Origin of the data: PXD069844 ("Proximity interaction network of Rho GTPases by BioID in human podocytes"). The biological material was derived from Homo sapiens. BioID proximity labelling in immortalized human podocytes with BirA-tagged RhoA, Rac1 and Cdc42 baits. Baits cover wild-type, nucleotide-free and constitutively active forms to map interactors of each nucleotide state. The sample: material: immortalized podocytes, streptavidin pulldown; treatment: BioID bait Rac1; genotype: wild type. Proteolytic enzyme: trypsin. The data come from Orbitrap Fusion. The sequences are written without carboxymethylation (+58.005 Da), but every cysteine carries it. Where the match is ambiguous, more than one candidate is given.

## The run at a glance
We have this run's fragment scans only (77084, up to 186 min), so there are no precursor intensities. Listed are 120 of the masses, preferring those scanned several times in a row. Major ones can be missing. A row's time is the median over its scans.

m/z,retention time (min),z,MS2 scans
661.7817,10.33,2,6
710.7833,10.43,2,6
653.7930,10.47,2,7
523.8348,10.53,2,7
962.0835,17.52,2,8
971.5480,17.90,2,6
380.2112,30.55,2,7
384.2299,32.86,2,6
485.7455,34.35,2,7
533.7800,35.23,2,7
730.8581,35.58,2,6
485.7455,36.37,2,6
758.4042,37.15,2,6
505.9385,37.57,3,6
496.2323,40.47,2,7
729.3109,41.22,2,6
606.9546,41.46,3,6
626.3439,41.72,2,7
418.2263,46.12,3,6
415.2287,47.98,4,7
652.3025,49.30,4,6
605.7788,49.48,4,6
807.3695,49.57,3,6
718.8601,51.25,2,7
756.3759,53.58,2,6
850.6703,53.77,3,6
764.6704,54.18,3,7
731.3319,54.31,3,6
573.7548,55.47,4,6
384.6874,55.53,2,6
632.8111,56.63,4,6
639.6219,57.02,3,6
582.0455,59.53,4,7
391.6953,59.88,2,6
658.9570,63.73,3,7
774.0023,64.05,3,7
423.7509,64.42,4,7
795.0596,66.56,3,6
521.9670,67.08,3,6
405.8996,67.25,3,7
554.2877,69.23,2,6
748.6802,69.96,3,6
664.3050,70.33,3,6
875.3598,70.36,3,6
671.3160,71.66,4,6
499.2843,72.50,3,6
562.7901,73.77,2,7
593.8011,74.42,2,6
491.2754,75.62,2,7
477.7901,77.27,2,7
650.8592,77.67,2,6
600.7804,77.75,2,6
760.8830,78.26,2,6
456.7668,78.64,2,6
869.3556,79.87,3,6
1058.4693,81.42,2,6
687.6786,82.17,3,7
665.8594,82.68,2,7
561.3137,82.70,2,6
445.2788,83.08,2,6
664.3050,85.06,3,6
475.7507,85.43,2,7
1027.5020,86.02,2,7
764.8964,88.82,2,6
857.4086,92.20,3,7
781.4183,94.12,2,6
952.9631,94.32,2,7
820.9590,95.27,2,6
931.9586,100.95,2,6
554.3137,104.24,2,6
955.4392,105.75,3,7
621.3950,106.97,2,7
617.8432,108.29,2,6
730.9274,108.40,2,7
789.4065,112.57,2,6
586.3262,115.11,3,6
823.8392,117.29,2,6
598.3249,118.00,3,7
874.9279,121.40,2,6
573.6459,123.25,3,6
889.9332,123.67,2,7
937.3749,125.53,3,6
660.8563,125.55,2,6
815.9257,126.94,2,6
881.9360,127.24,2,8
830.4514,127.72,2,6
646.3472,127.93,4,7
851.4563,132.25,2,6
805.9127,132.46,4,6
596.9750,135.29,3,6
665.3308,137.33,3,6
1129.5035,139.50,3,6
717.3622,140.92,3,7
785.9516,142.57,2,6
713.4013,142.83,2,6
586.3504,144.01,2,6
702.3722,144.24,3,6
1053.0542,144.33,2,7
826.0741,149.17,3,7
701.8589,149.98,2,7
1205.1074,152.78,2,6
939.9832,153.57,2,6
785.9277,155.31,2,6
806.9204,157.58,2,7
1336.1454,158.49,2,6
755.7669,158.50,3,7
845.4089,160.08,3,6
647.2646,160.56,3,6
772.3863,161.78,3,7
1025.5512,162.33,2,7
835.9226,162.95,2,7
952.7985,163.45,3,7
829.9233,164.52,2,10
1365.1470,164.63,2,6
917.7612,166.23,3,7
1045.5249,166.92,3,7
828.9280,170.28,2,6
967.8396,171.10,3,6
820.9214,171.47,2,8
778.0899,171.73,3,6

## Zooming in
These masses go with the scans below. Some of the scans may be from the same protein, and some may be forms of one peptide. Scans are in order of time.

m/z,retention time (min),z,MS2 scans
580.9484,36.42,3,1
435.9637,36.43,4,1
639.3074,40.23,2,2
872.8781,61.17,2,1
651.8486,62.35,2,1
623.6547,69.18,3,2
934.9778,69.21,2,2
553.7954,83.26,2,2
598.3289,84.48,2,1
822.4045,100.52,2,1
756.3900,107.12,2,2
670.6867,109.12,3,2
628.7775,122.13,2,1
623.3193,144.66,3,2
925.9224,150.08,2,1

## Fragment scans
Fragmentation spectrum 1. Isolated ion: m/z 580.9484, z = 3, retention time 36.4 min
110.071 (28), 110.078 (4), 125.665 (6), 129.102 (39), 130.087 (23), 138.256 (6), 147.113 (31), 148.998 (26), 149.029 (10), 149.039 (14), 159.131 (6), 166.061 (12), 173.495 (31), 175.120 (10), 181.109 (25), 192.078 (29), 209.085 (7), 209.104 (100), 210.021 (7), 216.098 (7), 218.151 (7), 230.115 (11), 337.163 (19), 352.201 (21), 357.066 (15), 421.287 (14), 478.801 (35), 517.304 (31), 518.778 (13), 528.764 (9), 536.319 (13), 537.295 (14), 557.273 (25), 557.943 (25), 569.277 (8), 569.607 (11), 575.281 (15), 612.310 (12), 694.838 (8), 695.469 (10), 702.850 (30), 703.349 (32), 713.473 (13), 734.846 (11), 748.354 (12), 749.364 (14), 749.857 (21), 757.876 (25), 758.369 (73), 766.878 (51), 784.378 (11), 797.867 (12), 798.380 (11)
Best hit: AHQCGDDDKTRPLVK, 99%
Source protein: Telomerase RNA component interacting RNase (TRIR, Q9BQ61)
Peak assignments: 147.113 [y1], 713.473 [y6], 421.287 [y7^2+], 478.801 [y8^2+], 536.319 [y9^2+], 702.850 [y12^2+], 766.878 [y13^2+], 557.273 [y14^3+], 209.104 [b2], 337.163 [b3], 797.867 [b14^2+], 129.102 [y1-H2O], 130.087 [y1-NH3], 695.469 [y6-H2O], 757.876 [y13-H2O^2+], 758.369 [y13-NH3^2+], 181.109 [a2], 575.281 [p-NH3^3+], 110.071 [imm H], 703.349 [y12^2+ M+1]

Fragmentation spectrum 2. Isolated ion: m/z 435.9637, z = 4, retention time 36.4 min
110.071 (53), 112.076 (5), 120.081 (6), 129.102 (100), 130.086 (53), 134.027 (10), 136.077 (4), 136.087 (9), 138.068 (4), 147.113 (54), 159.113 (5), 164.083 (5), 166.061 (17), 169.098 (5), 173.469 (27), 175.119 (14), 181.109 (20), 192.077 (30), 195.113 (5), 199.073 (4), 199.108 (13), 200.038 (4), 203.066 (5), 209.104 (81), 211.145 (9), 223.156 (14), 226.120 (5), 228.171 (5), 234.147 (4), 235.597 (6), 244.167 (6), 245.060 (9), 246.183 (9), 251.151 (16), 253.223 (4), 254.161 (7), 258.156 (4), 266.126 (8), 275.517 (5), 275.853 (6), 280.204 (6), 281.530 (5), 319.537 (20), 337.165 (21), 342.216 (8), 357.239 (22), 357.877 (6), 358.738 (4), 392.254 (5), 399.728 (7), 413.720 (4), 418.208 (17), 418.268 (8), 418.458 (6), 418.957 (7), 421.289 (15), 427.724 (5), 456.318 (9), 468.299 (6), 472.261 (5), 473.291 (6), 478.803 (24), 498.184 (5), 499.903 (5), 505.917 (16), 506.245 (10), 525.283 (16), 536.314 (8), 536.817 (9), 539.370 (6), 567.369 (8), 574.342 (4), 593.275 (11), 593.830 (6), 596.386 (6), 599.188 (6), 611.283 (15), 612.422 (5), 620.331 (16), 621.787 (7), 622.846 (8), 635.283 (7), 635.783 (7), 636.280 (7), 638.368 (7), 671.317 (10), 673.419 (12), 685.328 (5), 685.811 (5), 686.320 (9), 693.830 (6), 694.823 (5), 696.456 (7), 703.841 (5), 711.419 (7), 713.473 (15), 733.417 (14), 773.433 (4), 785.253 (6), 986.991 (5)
Same neutral mass as scan 1, at another charge and at about the same time. Recurring here: that scan's b2, b3, y1, y6, y7^2+, y8^2+ and y9^2+.
Best hit: AHQCGDDDKTRPLVK, 99%
Source protein: Telomerase RNA component interacting RNase (TRIR, Q9BQ61)
Peak assignments: 147.113 [y1], 246.183 [y2], 456.318 [y4], 612.422 [y5], 713.473 [y6], 357.239 [y6^2+], 421.289 [y7^2+], 478.803 [y8^2+], 319.537 [y8^3+], 536.314 [y9^2+], 357.877 [y9^3+], 593.830 [y10^2+], 418.208 [y14^4+], 209.104 [b2], 337.165 [b3], 498.184 [b4], 785.253 [b7], 129.102 [y1-H2O], 130.086 [y1-NH3], 228.171 [y2-H2O], 696.456 [y6-NH3], 693.830 [y12-H2O^2+], 181.109 [a2], 468.299 [internal TRPL], 110.071 [imm H], 418.458 [y14^4+ M+1], 536.817 [y9^2+ M+1]

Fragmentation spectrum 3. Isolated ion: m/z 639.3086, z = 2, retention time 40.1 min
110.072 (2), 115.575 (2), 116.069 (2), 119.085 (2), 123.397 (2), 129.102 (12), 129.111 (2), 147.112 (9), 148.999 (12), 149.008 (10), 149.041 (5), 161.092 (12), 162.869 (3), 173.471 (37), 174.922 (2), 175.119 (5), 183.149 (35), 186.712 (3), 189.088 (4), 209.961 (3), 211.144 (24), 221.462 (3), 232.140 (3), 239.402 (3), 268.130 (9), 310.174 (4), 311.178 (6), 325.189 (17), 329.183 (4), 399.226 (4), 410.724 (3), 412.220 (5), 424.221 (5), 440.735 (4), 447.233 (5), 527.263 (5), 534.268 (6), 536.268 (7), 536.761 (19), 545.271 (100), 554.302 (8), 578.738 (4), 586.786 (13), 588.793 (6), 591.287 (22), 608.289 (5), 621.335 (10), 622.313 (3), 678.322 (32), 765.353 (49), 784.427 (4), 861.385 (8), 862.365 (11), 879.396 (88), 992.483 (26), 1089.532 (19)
Best hit: TSPLNSSGSSQGR, 99%
Source protein: Poly(A) polymerase alpha (PAPOLA, P51003)
Peak assignments: 175.119 [y1], 232.140 [y2], 447.233 [y4], 534.268 [y5], 591.287 [y6], 678.322 [y7], 765.353 [y8], 879.396 [y9], 992.483 [y10], 1089.532 [y11], 545.271 [y11^2+], 588.793 [y12^2+], 189.088 [b2], 399.226 [b4], 861.385 [y9-H2O], 862.365 [y9-NH3], 536.268 [y11-H2O^2+], 536.761 [y11-NH3^2+], 268.130 [b3-H2O], 161.092 [a2], 183.149 [internal PL-CO], 211.144 [internal PL], 325.189 [internal PLN], 412.220 [internal SPLN]

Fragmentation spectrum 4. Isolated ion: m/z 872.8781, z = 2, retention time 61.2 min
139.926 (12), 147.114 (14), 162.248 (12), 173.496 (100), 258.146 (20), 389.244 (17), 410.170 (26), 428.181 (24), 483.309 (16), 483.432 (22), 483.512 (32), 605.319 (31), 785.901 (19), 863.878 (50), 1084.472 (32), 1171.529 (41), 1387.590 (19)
Best hit: QTQSESSNYDSELEK, 90%
Source protein: Transcriptional regulator ATRX (ATRX, P46100)
Peak assignments: 147.114 [y1], 389.244 [y3], 605.319 [y5], 1084.472 [y9], 1171.529 [y10], 1387.590 [y12], 258.146 [y2-H2O], 428.181 [b4-NH3], 863.878 [p-H2O^2+]

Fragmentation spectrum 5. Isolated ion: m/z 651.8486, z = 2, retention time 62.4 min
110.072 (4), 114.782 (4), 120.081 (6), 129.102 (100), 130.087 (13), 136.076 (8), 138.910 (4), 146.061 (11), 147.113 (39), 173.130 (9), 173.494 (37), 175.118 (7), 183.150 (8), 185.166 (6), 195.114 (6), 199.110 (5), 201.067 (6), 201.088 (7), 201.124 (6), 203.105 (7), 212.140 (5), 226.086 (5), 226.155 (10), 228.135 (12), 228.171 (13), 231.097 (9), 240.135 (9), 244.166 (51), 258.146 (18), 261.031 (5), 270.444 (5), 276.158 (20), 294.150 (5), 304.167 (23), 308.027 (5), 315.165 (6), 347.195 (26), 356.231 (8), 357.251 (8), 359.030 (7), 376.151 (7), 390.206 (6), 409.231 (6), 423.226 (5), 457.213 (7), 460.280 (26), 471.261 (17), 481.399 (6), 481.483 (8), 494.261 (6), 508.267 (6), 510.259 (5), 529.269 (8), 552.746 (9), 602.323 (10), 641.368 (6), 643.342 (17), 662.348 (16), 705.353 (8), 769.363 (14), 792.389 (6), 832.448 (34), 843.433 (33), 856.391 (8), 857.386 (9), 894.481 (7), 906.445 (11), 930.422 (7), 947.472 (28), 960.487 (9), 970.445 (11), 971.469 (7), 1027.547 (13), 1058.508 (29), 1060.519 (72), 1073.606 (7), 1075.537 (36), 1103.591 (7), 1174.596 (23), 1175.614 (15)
Best hit: KVQDGLSDIAEK, 99%
Source protein: Transcriptional regulator ATRX (ATRX, P46100)
Peak assignments: 147.113 [y1], 276.158 [y2], 347.195 [y3], 460.280 [y4], 662.348 [y6], 832.448 [y8], 947.472 [y9], 1075.537 [y10], 1174.596 [y11], 228.171 [b2], 356.231 [b3], 471.261 [b4], 641.368 [b6], 843.433 [b8], 1027.547 [b10], 129.102 [y1-H2O], 130.087 [y1-NH3], 258.146 [y2-H2O], 1058.508 [y10-NH3], 529.269 [y10-H2O^2+], 510.259 [b5-H2O], 643.342 [p-NH3^2+]

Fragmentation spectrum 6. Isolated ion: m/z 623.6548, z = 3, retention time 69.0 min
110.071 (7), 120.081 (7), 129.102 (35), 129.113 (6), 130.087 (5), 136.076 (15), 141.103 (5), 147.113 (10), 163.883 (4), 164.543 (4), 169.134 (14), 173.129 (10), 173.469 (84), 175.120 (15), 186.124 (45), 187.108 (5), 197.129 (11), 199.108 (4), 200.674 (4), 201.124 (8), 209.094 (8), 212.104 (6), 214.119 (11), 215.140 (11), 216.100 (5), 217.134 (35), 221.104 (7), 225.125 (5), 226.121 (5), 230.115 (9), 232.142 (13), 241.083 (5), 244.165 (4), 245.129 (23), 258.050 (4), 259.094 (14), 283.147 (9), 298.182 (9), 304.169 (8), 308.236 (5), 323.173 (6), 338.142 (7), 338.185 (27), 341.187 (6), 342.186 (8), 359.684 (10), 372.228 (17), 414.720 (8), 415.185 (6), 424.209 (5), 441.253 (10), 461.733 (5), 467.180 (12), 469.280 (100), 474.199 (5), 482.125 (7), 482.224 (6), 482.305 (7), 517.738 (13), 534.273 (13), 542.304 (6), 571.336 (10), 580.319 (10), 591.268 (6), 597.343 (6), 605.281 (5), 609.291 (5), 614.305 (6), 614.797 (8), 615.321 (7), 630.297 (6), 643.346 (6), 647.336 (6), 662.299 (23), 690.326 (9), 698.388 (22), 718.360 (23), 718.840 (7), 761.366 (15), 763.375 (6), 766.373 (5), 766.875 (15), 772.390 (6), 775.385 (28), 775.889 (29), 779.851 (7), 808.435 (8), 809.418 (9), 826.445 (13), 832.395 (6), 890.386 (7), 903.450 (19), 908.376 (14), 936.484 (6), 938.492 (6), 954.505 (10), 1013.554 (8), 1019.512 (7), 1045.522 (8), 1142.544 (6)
Best hit: PFPVTTQGSQQTQPPQK, 99%
Source protein: Poly(A) polymerase alpha (PAPOLA, P51003)
Peak assignments: 147.113 [y1], 372.228 [y3], 469.280 [y4], 597.343 [y5], 698.388 [y6], 826.445 [y7], 954.505 [y8], 245.129 [b2], 342.186 [b3], 441.253 [b4], 542.304 [b5], 643.346 [b6], 129.102 [y1-H2O], 130.087 [y1-NH3], 580.319 [y5-NH3], 341.187 [y6-NH3^2+], 808.435 [y7-H2O], 809.418 [y7-NH3], 936.484 [y8-H2O], 217.134 [a2], 323.173 [internal QPP], 120.081 [imm F]

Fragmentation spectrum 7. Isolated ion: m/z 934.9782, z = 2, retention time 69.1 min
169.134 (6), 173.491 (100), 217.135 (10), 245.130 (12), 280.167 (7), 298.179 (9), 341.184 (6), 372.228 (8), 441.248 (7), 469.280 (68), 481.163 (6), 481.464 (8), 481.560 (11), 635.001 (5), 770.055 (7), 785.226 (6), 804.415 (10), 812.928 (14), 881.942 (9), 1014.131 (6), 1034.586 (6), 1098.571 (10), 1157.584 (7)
The same neutral mass as scan 6, at another charge and at about the same time. Shared peaks include that scan's b2, b4, y3 and y4.
Best hit: PFPVTTQGSQQTQPPQK, 90%
Source protein: Poly(A) polymerase alpha (PAPOLA, P51003)
Peak assignments: 372.228 [y3], 469.280 [y4], 1098.571 [y10], 812.928 [y15^2+], 245.130 [b2], 441.248 [b4], 804.415 [y15-NH3^2+], 217.135 [a2], 280.167 [internal PVT-H2O], 298.179 [internal PVT]

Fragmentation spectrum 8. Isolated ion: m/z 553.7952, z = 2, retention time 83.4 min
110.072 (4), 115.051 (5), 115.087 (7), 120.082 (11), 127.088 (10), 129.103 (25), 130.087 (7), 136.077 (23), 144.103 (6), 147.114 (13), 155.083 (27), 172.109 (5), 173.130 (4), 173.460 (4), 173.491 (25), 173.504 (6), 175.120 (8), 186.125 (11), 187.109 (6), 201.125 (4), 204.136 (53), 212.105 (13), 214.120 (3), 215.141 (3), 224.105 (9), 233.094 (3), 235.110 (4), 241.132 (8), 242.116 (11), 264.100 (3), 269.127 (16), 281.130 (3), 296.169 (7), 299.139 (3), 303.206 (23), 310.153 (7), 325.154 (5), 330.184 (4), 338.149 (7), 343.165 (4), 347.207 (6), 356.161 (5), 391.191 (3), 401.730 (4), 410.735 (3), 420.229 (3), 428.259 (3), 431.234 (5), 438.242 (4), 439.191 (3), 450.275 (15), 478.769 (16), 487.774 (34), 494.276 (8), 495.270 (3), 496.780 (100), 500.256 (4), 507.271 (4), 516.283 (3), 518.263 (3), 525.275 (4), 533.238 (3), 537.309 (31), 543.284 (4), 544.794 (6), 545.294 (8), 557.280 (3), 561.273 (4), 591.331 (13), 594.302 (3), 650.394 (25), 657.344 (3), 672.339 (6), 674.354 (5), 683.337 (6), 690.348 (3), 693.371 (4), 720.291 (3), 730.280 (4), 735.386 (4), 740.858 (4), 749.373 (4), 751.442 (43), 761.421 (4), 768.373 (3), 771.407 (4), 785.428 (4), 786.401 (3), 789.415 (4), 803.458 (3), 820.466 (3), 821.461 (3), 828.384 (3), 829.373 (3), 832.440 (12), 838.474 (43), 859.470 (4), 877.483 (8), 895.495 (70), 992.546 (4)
Best hit: GGPGSTLSFVGK, 99%
Source protein: Telomerase RNA component interacting RNase (TRIR, Q9BQ61)
Peak assignments: 147.114 [y1], 204.136 [y2], 303.206 [y3], 450.275 [y4], 537.309 [y5], 650.394 [y6], 751.442 [y7], 838.474 [y8], 895.495 [y9], 992.546 [y10], 496.780 [y10^2+], 115.051 [b2], 212.105 [b3], 269.127 [b4], 356.161 [b5], 129.103 [y1-H2O], 130.087 [y1-NH3], 186.125 [y2-H2O], 187.109 [y2-NH3], 820.466 [y8-H2O], 410.735 [y8-H2O^2+], 877.483 [y9-H2O], 487.774 [y10-H2O^2+], 516.283 [y11-H2O^2+], 338.149 [b5-H2O], 241.132 [a4], 544.794 [p-H2O^2+], 127.088 [internal GP-CO], 155.083 [internal GP], 173.130 [internal LS-CO], 201.125 [internal LS], 215.141 [internal TL], 224.105 [internal PGS-H2O], 235.110 [internal SF], 242.116 [internal PGS], 299.139 [internal GPGS], 343.165 [internal PGST], 543.284 [internal PGSTLS], 120.082 [imm F], 545.294 [p-H2O^2+ M+1]

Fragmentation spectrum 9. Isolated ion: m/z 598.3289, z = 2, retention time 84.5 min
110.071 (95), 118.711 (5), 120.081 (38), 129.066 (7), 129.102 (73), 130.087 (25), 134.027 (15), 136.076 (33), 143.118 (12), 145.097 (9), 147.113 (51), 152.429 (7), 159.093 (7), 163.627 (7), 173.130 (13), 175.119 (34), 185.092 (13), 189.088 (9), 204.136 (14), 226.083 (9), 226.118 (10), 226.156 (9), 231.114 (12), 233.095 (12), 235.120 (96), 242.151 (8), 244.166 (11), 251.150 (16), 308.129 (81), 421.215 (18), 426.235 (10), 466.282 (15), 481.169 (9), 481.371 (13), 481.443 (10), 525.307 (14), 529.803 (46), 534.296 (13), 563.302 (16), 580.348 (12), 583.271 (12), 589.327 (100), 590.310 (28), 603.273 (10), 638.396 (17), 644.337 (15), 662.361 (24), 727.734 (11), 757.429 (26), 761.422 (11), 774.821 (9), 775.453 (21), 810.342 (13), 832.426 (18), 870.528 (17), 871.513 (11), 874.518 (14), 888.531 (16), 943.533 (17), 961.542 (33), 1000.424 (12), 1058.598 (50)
Best hit: HPSLQVLICK, 99%
Source protein: Transcriptional regulator ATRX (ATRX, P46100)
Peak assignments: 147.113 [y1], 308.129 [y2], 421.215 [y3], 534.296 [y4], 761.422 [y6], 874.518 [y7], 961.542 [y8], 1058.598 [y9], 529.803 [y9^2+], 235.120 [b2], 563.302 [b5], 662.361 [b6], 775.453 [b7], 888.531 [b8], 129.102 [y1-H2O], 130.087 [y1-NH3], 943.533 [y8-H2O], 757.429 [b7-H2O], 870.528 [b8-H2O], 871.513 [b8-NH3], 589.327 [p-H2O^2+], 185.092 [internal PS], 242.151 [internal LQ], 426.235 [internal PSLQ], 525.307 [internal PSLQV], 110.071 [imm H]

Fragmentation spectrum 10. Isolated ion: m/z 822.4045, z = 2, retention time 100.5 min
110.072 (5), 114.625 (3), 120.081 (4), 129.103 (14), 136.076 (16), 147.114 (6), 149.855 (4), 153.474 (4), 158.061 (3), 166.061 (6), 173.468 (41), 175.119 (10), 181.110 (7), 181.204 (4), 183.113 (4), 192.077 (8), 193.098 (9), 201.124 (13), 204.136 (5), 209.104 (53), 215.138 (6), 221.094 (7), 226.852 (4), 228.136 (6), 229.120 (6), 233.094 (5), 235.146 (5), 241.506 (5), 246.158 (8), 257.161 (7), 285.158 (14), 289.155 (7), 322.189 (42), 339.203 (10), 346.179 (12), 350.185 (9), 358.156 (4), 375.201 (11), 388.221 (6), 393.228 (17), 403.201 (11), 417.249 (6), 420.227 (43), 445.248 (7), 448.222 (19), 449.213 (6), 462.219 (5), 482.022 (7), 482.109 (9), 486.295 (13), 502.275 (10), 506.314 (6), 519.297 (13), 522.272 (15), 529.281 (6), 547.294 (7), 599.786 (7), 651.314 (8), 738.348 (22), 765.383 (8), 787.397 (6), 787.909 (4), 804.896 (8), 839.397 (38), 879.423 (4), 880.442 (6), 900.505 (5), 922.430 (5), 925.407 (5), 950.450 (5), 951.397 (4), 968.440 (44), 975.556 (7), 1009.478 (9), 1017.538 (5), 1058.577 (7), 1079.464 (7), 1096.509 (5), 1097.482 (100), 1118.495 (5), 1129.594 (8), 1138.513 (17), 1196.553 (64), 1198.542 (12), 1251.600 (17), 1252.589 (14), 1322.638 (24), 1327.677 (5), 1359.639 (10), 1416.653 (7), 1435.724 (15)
Best hit: AHLALEEDLNSEFR, 99%
Source protein: Transcriptional regulator ATRX (ATRX, P46100)
Peak assignments: 175.119 [y1], 765.383 [y6], 1009.478 [y8], 1138.513 [y9], 1251.600 [y10], 1435.724 [y12], 209.104 [b2], 322.189 [b3], 393.228 [b4], 506.314 [b5], 879.423 [b8], 1322.638 [b12], 181.110 [a2], 110.072 [imm H], 120.081 [imm F]
Likely interfering peptide: GGLGYVEETSEFEAR/2 at m/z 822.38, with 228.136 [b3], 246.158 [y2], 285.158 [b4], 375.201 [y3], 448.222 [b5], 522.272 [y4], 547.294 [b6], 651.314 [y5], 738.348 [y6], 839.397 [y7], 968.440 [y8], 1097.482 [y9], 1196.553 [y10]

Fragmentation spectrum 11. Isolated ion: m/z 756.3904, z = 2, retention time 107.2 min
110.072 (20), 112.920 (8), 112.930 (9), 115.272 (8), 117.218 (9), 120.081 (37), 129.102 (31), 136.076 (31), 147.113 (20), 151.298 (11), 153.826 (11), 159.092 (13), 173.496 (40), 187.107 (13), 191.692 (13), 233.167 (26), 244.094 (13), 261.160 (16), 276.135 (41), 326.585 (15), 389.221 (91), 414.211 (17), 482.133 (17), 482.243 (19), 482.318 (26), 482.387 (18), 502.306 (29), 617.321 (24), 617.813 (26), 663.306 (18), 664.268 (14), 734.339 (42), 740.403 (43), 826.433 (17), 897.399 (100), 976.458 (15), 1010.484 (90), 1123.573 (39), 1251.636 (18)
Best hit: IFQILYANEGESK, 99%
Source protein: Rho-associated protein kinase 2 (ROCK2, O75116)
Peak assignments: 147.113 [y1], 663.306 [y6], 734.339 [y7], 897.399 [y8], 1010.484 [y9], 1123.573 [y10], 1251.636 [y11], 261.160 [b2], 389.221 [b3], 502.306 [b4], 129.102 [y1-H2O], 617.321 [y11-H2O^2+], 617.813 [y11-NH3^2+], 233.167 [a2], 244.094 [internal NE], 276.135 [internal FQ], 120.081 [imm F], 136.076 [imm Y]

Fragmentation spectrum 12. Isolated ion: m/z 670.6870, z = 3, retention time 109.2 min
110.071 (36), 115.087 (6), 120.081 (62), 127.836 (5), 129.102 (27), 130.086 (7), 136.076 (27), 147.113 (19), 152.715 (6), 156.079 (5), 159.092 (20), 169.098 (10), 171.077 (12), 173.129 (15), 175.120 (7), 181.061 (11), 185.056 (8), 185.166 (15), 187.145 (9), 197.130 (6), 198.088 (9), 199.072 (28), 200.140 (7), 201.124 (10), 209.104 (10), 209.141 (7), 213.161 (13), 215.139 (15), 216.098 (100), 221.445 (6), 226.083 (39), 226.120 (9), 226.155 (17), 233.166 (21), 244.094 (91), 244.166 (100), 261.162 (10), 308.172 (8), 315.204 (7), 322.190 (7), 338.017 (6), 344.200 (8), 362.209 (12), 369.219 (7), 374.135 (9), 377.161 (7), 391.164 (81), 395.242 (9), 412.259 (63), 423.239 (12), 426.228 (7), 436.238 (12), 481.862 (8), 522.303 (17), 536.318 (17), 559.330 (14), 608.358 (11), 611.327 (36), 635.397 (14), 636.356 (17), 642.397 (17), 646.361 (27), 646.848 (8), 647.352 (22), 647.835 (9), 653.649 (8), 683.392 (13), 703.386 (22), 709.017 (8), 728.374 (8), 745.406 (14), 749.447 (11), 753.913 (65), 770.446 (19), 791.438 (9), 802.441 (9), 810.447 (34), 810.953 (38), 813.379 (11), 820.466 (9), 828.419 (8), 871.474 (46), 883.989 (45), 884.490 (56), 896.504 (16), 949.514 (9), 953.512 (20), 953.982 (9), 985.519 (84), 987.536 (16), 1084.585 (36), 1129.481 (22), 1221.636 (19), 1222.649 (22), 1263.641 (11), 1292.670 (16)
Best hit: NEFITLAHVNPQSFPAPK, 99%
Source protein: Poly(A) polymerase alpha (PAPOLA, P51003) (or a close relative)
Peak assignments: 147.113 [y1], 244.166 [y2], 315.204 [y3], 412.259 [y4], 559.330 [y5], 646.361 [y6], 871.474 [y8], 436.238 [y8^2+], 985.519 [y9], 1084.585 [y10], 1221.636 [y11], 611.327 [y11^2+], 1292.670 [y12], 646.848 [y12^2+], 703.386 [y13^2+], 753.913 [y14^2+], 810.447 [y15^2+], 883.989 [y16^2+], 244.094 [b2], 391.164 [b3], 129.102 [y1-H2O], 130.086 [y1-NH3], 226.155 [y2-H2O], 745.406 [y14-NH3^2+], 226.083 [b2-H2O], 374.135 [b3-NH3], 216.098 [a2], 169.098 [internal PA], 187.145 [internal IT-CO], 197.130 [internal IT-H2O], 209.104 [internal AH], 215.139 [internal IT], 226.120 [internal PQ], 233.166 [internal FI-CO], 261.162 [internal FI], 308.172 [internal AHV], 322.190 [internal LAH], 344.200 [internal FIT-H2O], 362.209 [internal FIT], 423.239 [internal TLAH], 110.071 [imm H], 120.081 [imm F], 810.953 [y15^2+ M+1], 884.490 [y16^2+ M+1], 1222.649 [y11 M+1]

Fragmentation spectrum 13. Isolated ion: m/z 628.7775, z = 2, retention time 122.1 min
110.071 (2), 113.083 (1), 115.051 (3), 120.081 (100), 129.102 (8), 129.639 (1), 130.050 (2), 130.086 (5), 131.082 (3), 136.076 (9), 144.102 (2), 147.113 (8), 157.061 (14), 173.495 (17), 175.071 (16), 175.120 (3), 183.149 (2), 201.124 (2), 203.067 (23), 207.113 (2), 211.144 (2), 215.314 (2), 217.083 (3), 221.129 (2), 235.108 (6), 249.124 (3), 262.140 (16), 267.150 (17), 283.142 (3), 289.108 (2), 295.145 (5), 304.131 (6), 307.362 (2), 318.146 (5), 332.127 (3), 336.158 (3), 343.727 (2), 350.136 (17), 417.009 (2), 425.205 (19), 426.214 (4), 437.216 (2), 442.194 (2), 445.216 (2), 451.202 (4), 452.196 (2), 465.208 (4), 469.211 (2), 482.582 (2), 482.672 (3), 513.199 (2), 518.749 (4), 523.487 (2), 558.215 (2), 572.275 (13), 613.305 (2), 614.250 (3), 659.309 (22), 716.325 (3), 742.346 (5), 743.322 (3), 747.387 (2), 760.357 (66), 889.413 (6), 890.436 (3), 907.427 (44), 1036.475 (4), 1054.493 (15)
Best hit: SDFFTSFYDK, 99%
Source protein: Poly(A) polymerase alpha (PAPOLA, P51003)
Peak assignments: 147.113 [y1], 262.140 [y2], 425.205 [y3], 572.275 [y4], 659.309 [y5], 760.357 [y6], 907.427 [y7], 1054.493 [y8], 203.067 [b2], 350.136 [b3], 129.102 [y1-H2O], 130.086 [y1-NH3], 742.346 [y6-H2O], 743.322 [y6-NH3], 889.413 [y7-H2O], 445.216 [y7-H2O^2+], 1036.475 [y8-H2O], 518.749 [y8-H2O^2+], 332.127 [b3-H2O], 175.071 [a2], 207.113 [internal SF-CO], 221.129 [internal FT-CO], 235.108 [internal SF], 249.124 [internal FT], 267.150 [internal FF-CO], 295.145 [internal FF], 318.146 [internal FTS-H2O], 336.158 [internal FTS], 513.199 [internal SFYD], 120.081 [imm F], 136.076 [imm Y]

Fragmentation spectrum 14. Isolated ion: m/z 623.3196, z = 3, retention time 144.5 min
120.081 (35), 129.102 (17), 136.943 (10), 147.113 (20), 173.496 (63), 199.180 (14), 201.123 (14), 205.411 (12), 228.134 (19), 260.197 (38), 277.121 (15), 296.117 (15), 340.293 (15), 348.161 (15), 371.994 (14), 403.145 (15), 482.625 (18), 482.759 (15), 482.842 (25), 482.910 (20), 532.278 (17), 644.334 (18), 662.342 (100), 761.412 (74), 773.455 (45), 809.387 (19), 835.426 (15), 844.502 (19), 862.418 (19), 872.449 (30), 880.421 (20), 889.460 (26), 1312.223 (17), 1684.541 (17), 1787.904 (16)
Best hit: AGVSFFEAAVQVGTEDLK, 90%
Source protein: G-protein-signaling modulator 2 (GPSM2, P81274)
Peak assignments: 147.113 [y1], 260.197 [y2], 662.342 [y6], 761.412 [y7], 889.460 [y8], 228.134 [b3], 809.387 [b8], 880.421 [b9], 129.102 [y1-H2O], 644.334 [y6-H2O], 872.449 [y8-NH3], 862.418 [b9-H2O], 277.121 [internal FE], 403.145 [internal GTED], 120.081 [imm F]

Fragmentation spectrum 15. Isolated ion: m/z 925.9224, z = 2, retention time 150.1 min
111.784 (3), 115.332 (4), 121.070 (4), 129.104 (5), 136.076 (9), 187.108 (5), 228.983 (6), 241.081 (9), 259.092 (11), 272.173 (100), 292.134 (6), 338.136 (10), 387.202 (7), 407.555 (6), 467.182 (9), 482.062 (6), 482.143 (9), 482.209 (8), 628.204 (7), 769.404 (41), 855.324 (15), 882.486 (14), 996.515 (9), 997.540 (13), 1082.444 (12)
Best hit: (pyro)-QPEECNLNLPVWDPR, 99%
Source protein: Poly(A) polymerase alpha (PAPOLA, P51003)
Peak assignments: 272.173 [y2], 387.202 [y3], 769.404 [y6], 882.486 [y7], 996.515 [y8], 338.136 [b3], 467.182 [b4], 628.204 [b5], 855.324 [b7], 1082.444 [b9], 241.081 [internal EE-H2O], 259.092 [internal EE]

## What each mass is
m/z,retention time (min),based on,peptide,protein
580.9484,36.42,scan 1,AHQCGDDDKTRPLVK,TRIR
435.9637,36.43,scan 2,AHQCGDDDKTRPLVK,TRIR
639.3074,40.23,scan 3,TSPLNSSGSSQGR,PAPOLA
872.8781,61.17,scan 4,QTQSESSNYDSELEK,ATRX
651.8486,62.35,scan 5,KVQDGLSDIAEK,ATRX
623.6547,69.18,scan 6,PFPVTTQGSQQTQPPQK,PAPOLA
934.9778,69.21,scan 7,PFPVTTQGSQQTQPPQK,PAPOLA
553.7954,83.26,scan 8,GGPGSTLSFVGK,TRIR
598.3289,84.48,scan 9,HPSLQVLICK,ATRX
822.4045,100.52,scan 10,AHLALEEDLNSEFR,ATRX
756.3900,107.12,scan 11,IFQILYANEGESK,ROCK2
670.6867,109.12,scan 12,NEFITLAHVNPQSFPAPK,PAPOLA (or a close relative)
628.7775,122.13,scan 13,SDFFTSFYDK,PAPOLA
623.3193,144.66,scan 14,AGVSFFEAAVQVGTEDLK,GPSM2
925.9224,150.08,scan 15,(pyro)-QPEECNLNLPVWDPR,PAPOLA

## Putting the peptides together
- Scans 1, 2 and 8: 2 peptides of Telomerase RNA component interacting RNase (TRIR, Q9BQ61). These scans cover residues 107-118 and 162-176 of its 176 residues.
- Scans 3, 6, 7, 12, 13 and 15: 5 peptides of Poly(A) polymerase alpha (PAPOLA, P51003). These scans cover residues 2-18, 127-136, 289-303, 408-425 and 544-556 of its 745 residues. 1 of the peptides could also come from a close relative.
- Scans 4, 5, 9 and 10: 4 peptides of Transcriptional regulator ATRX (ATRX, P46100). These scans cover residues 189-198, 405-418, 809-823 and 956-967 of its 2492 residues.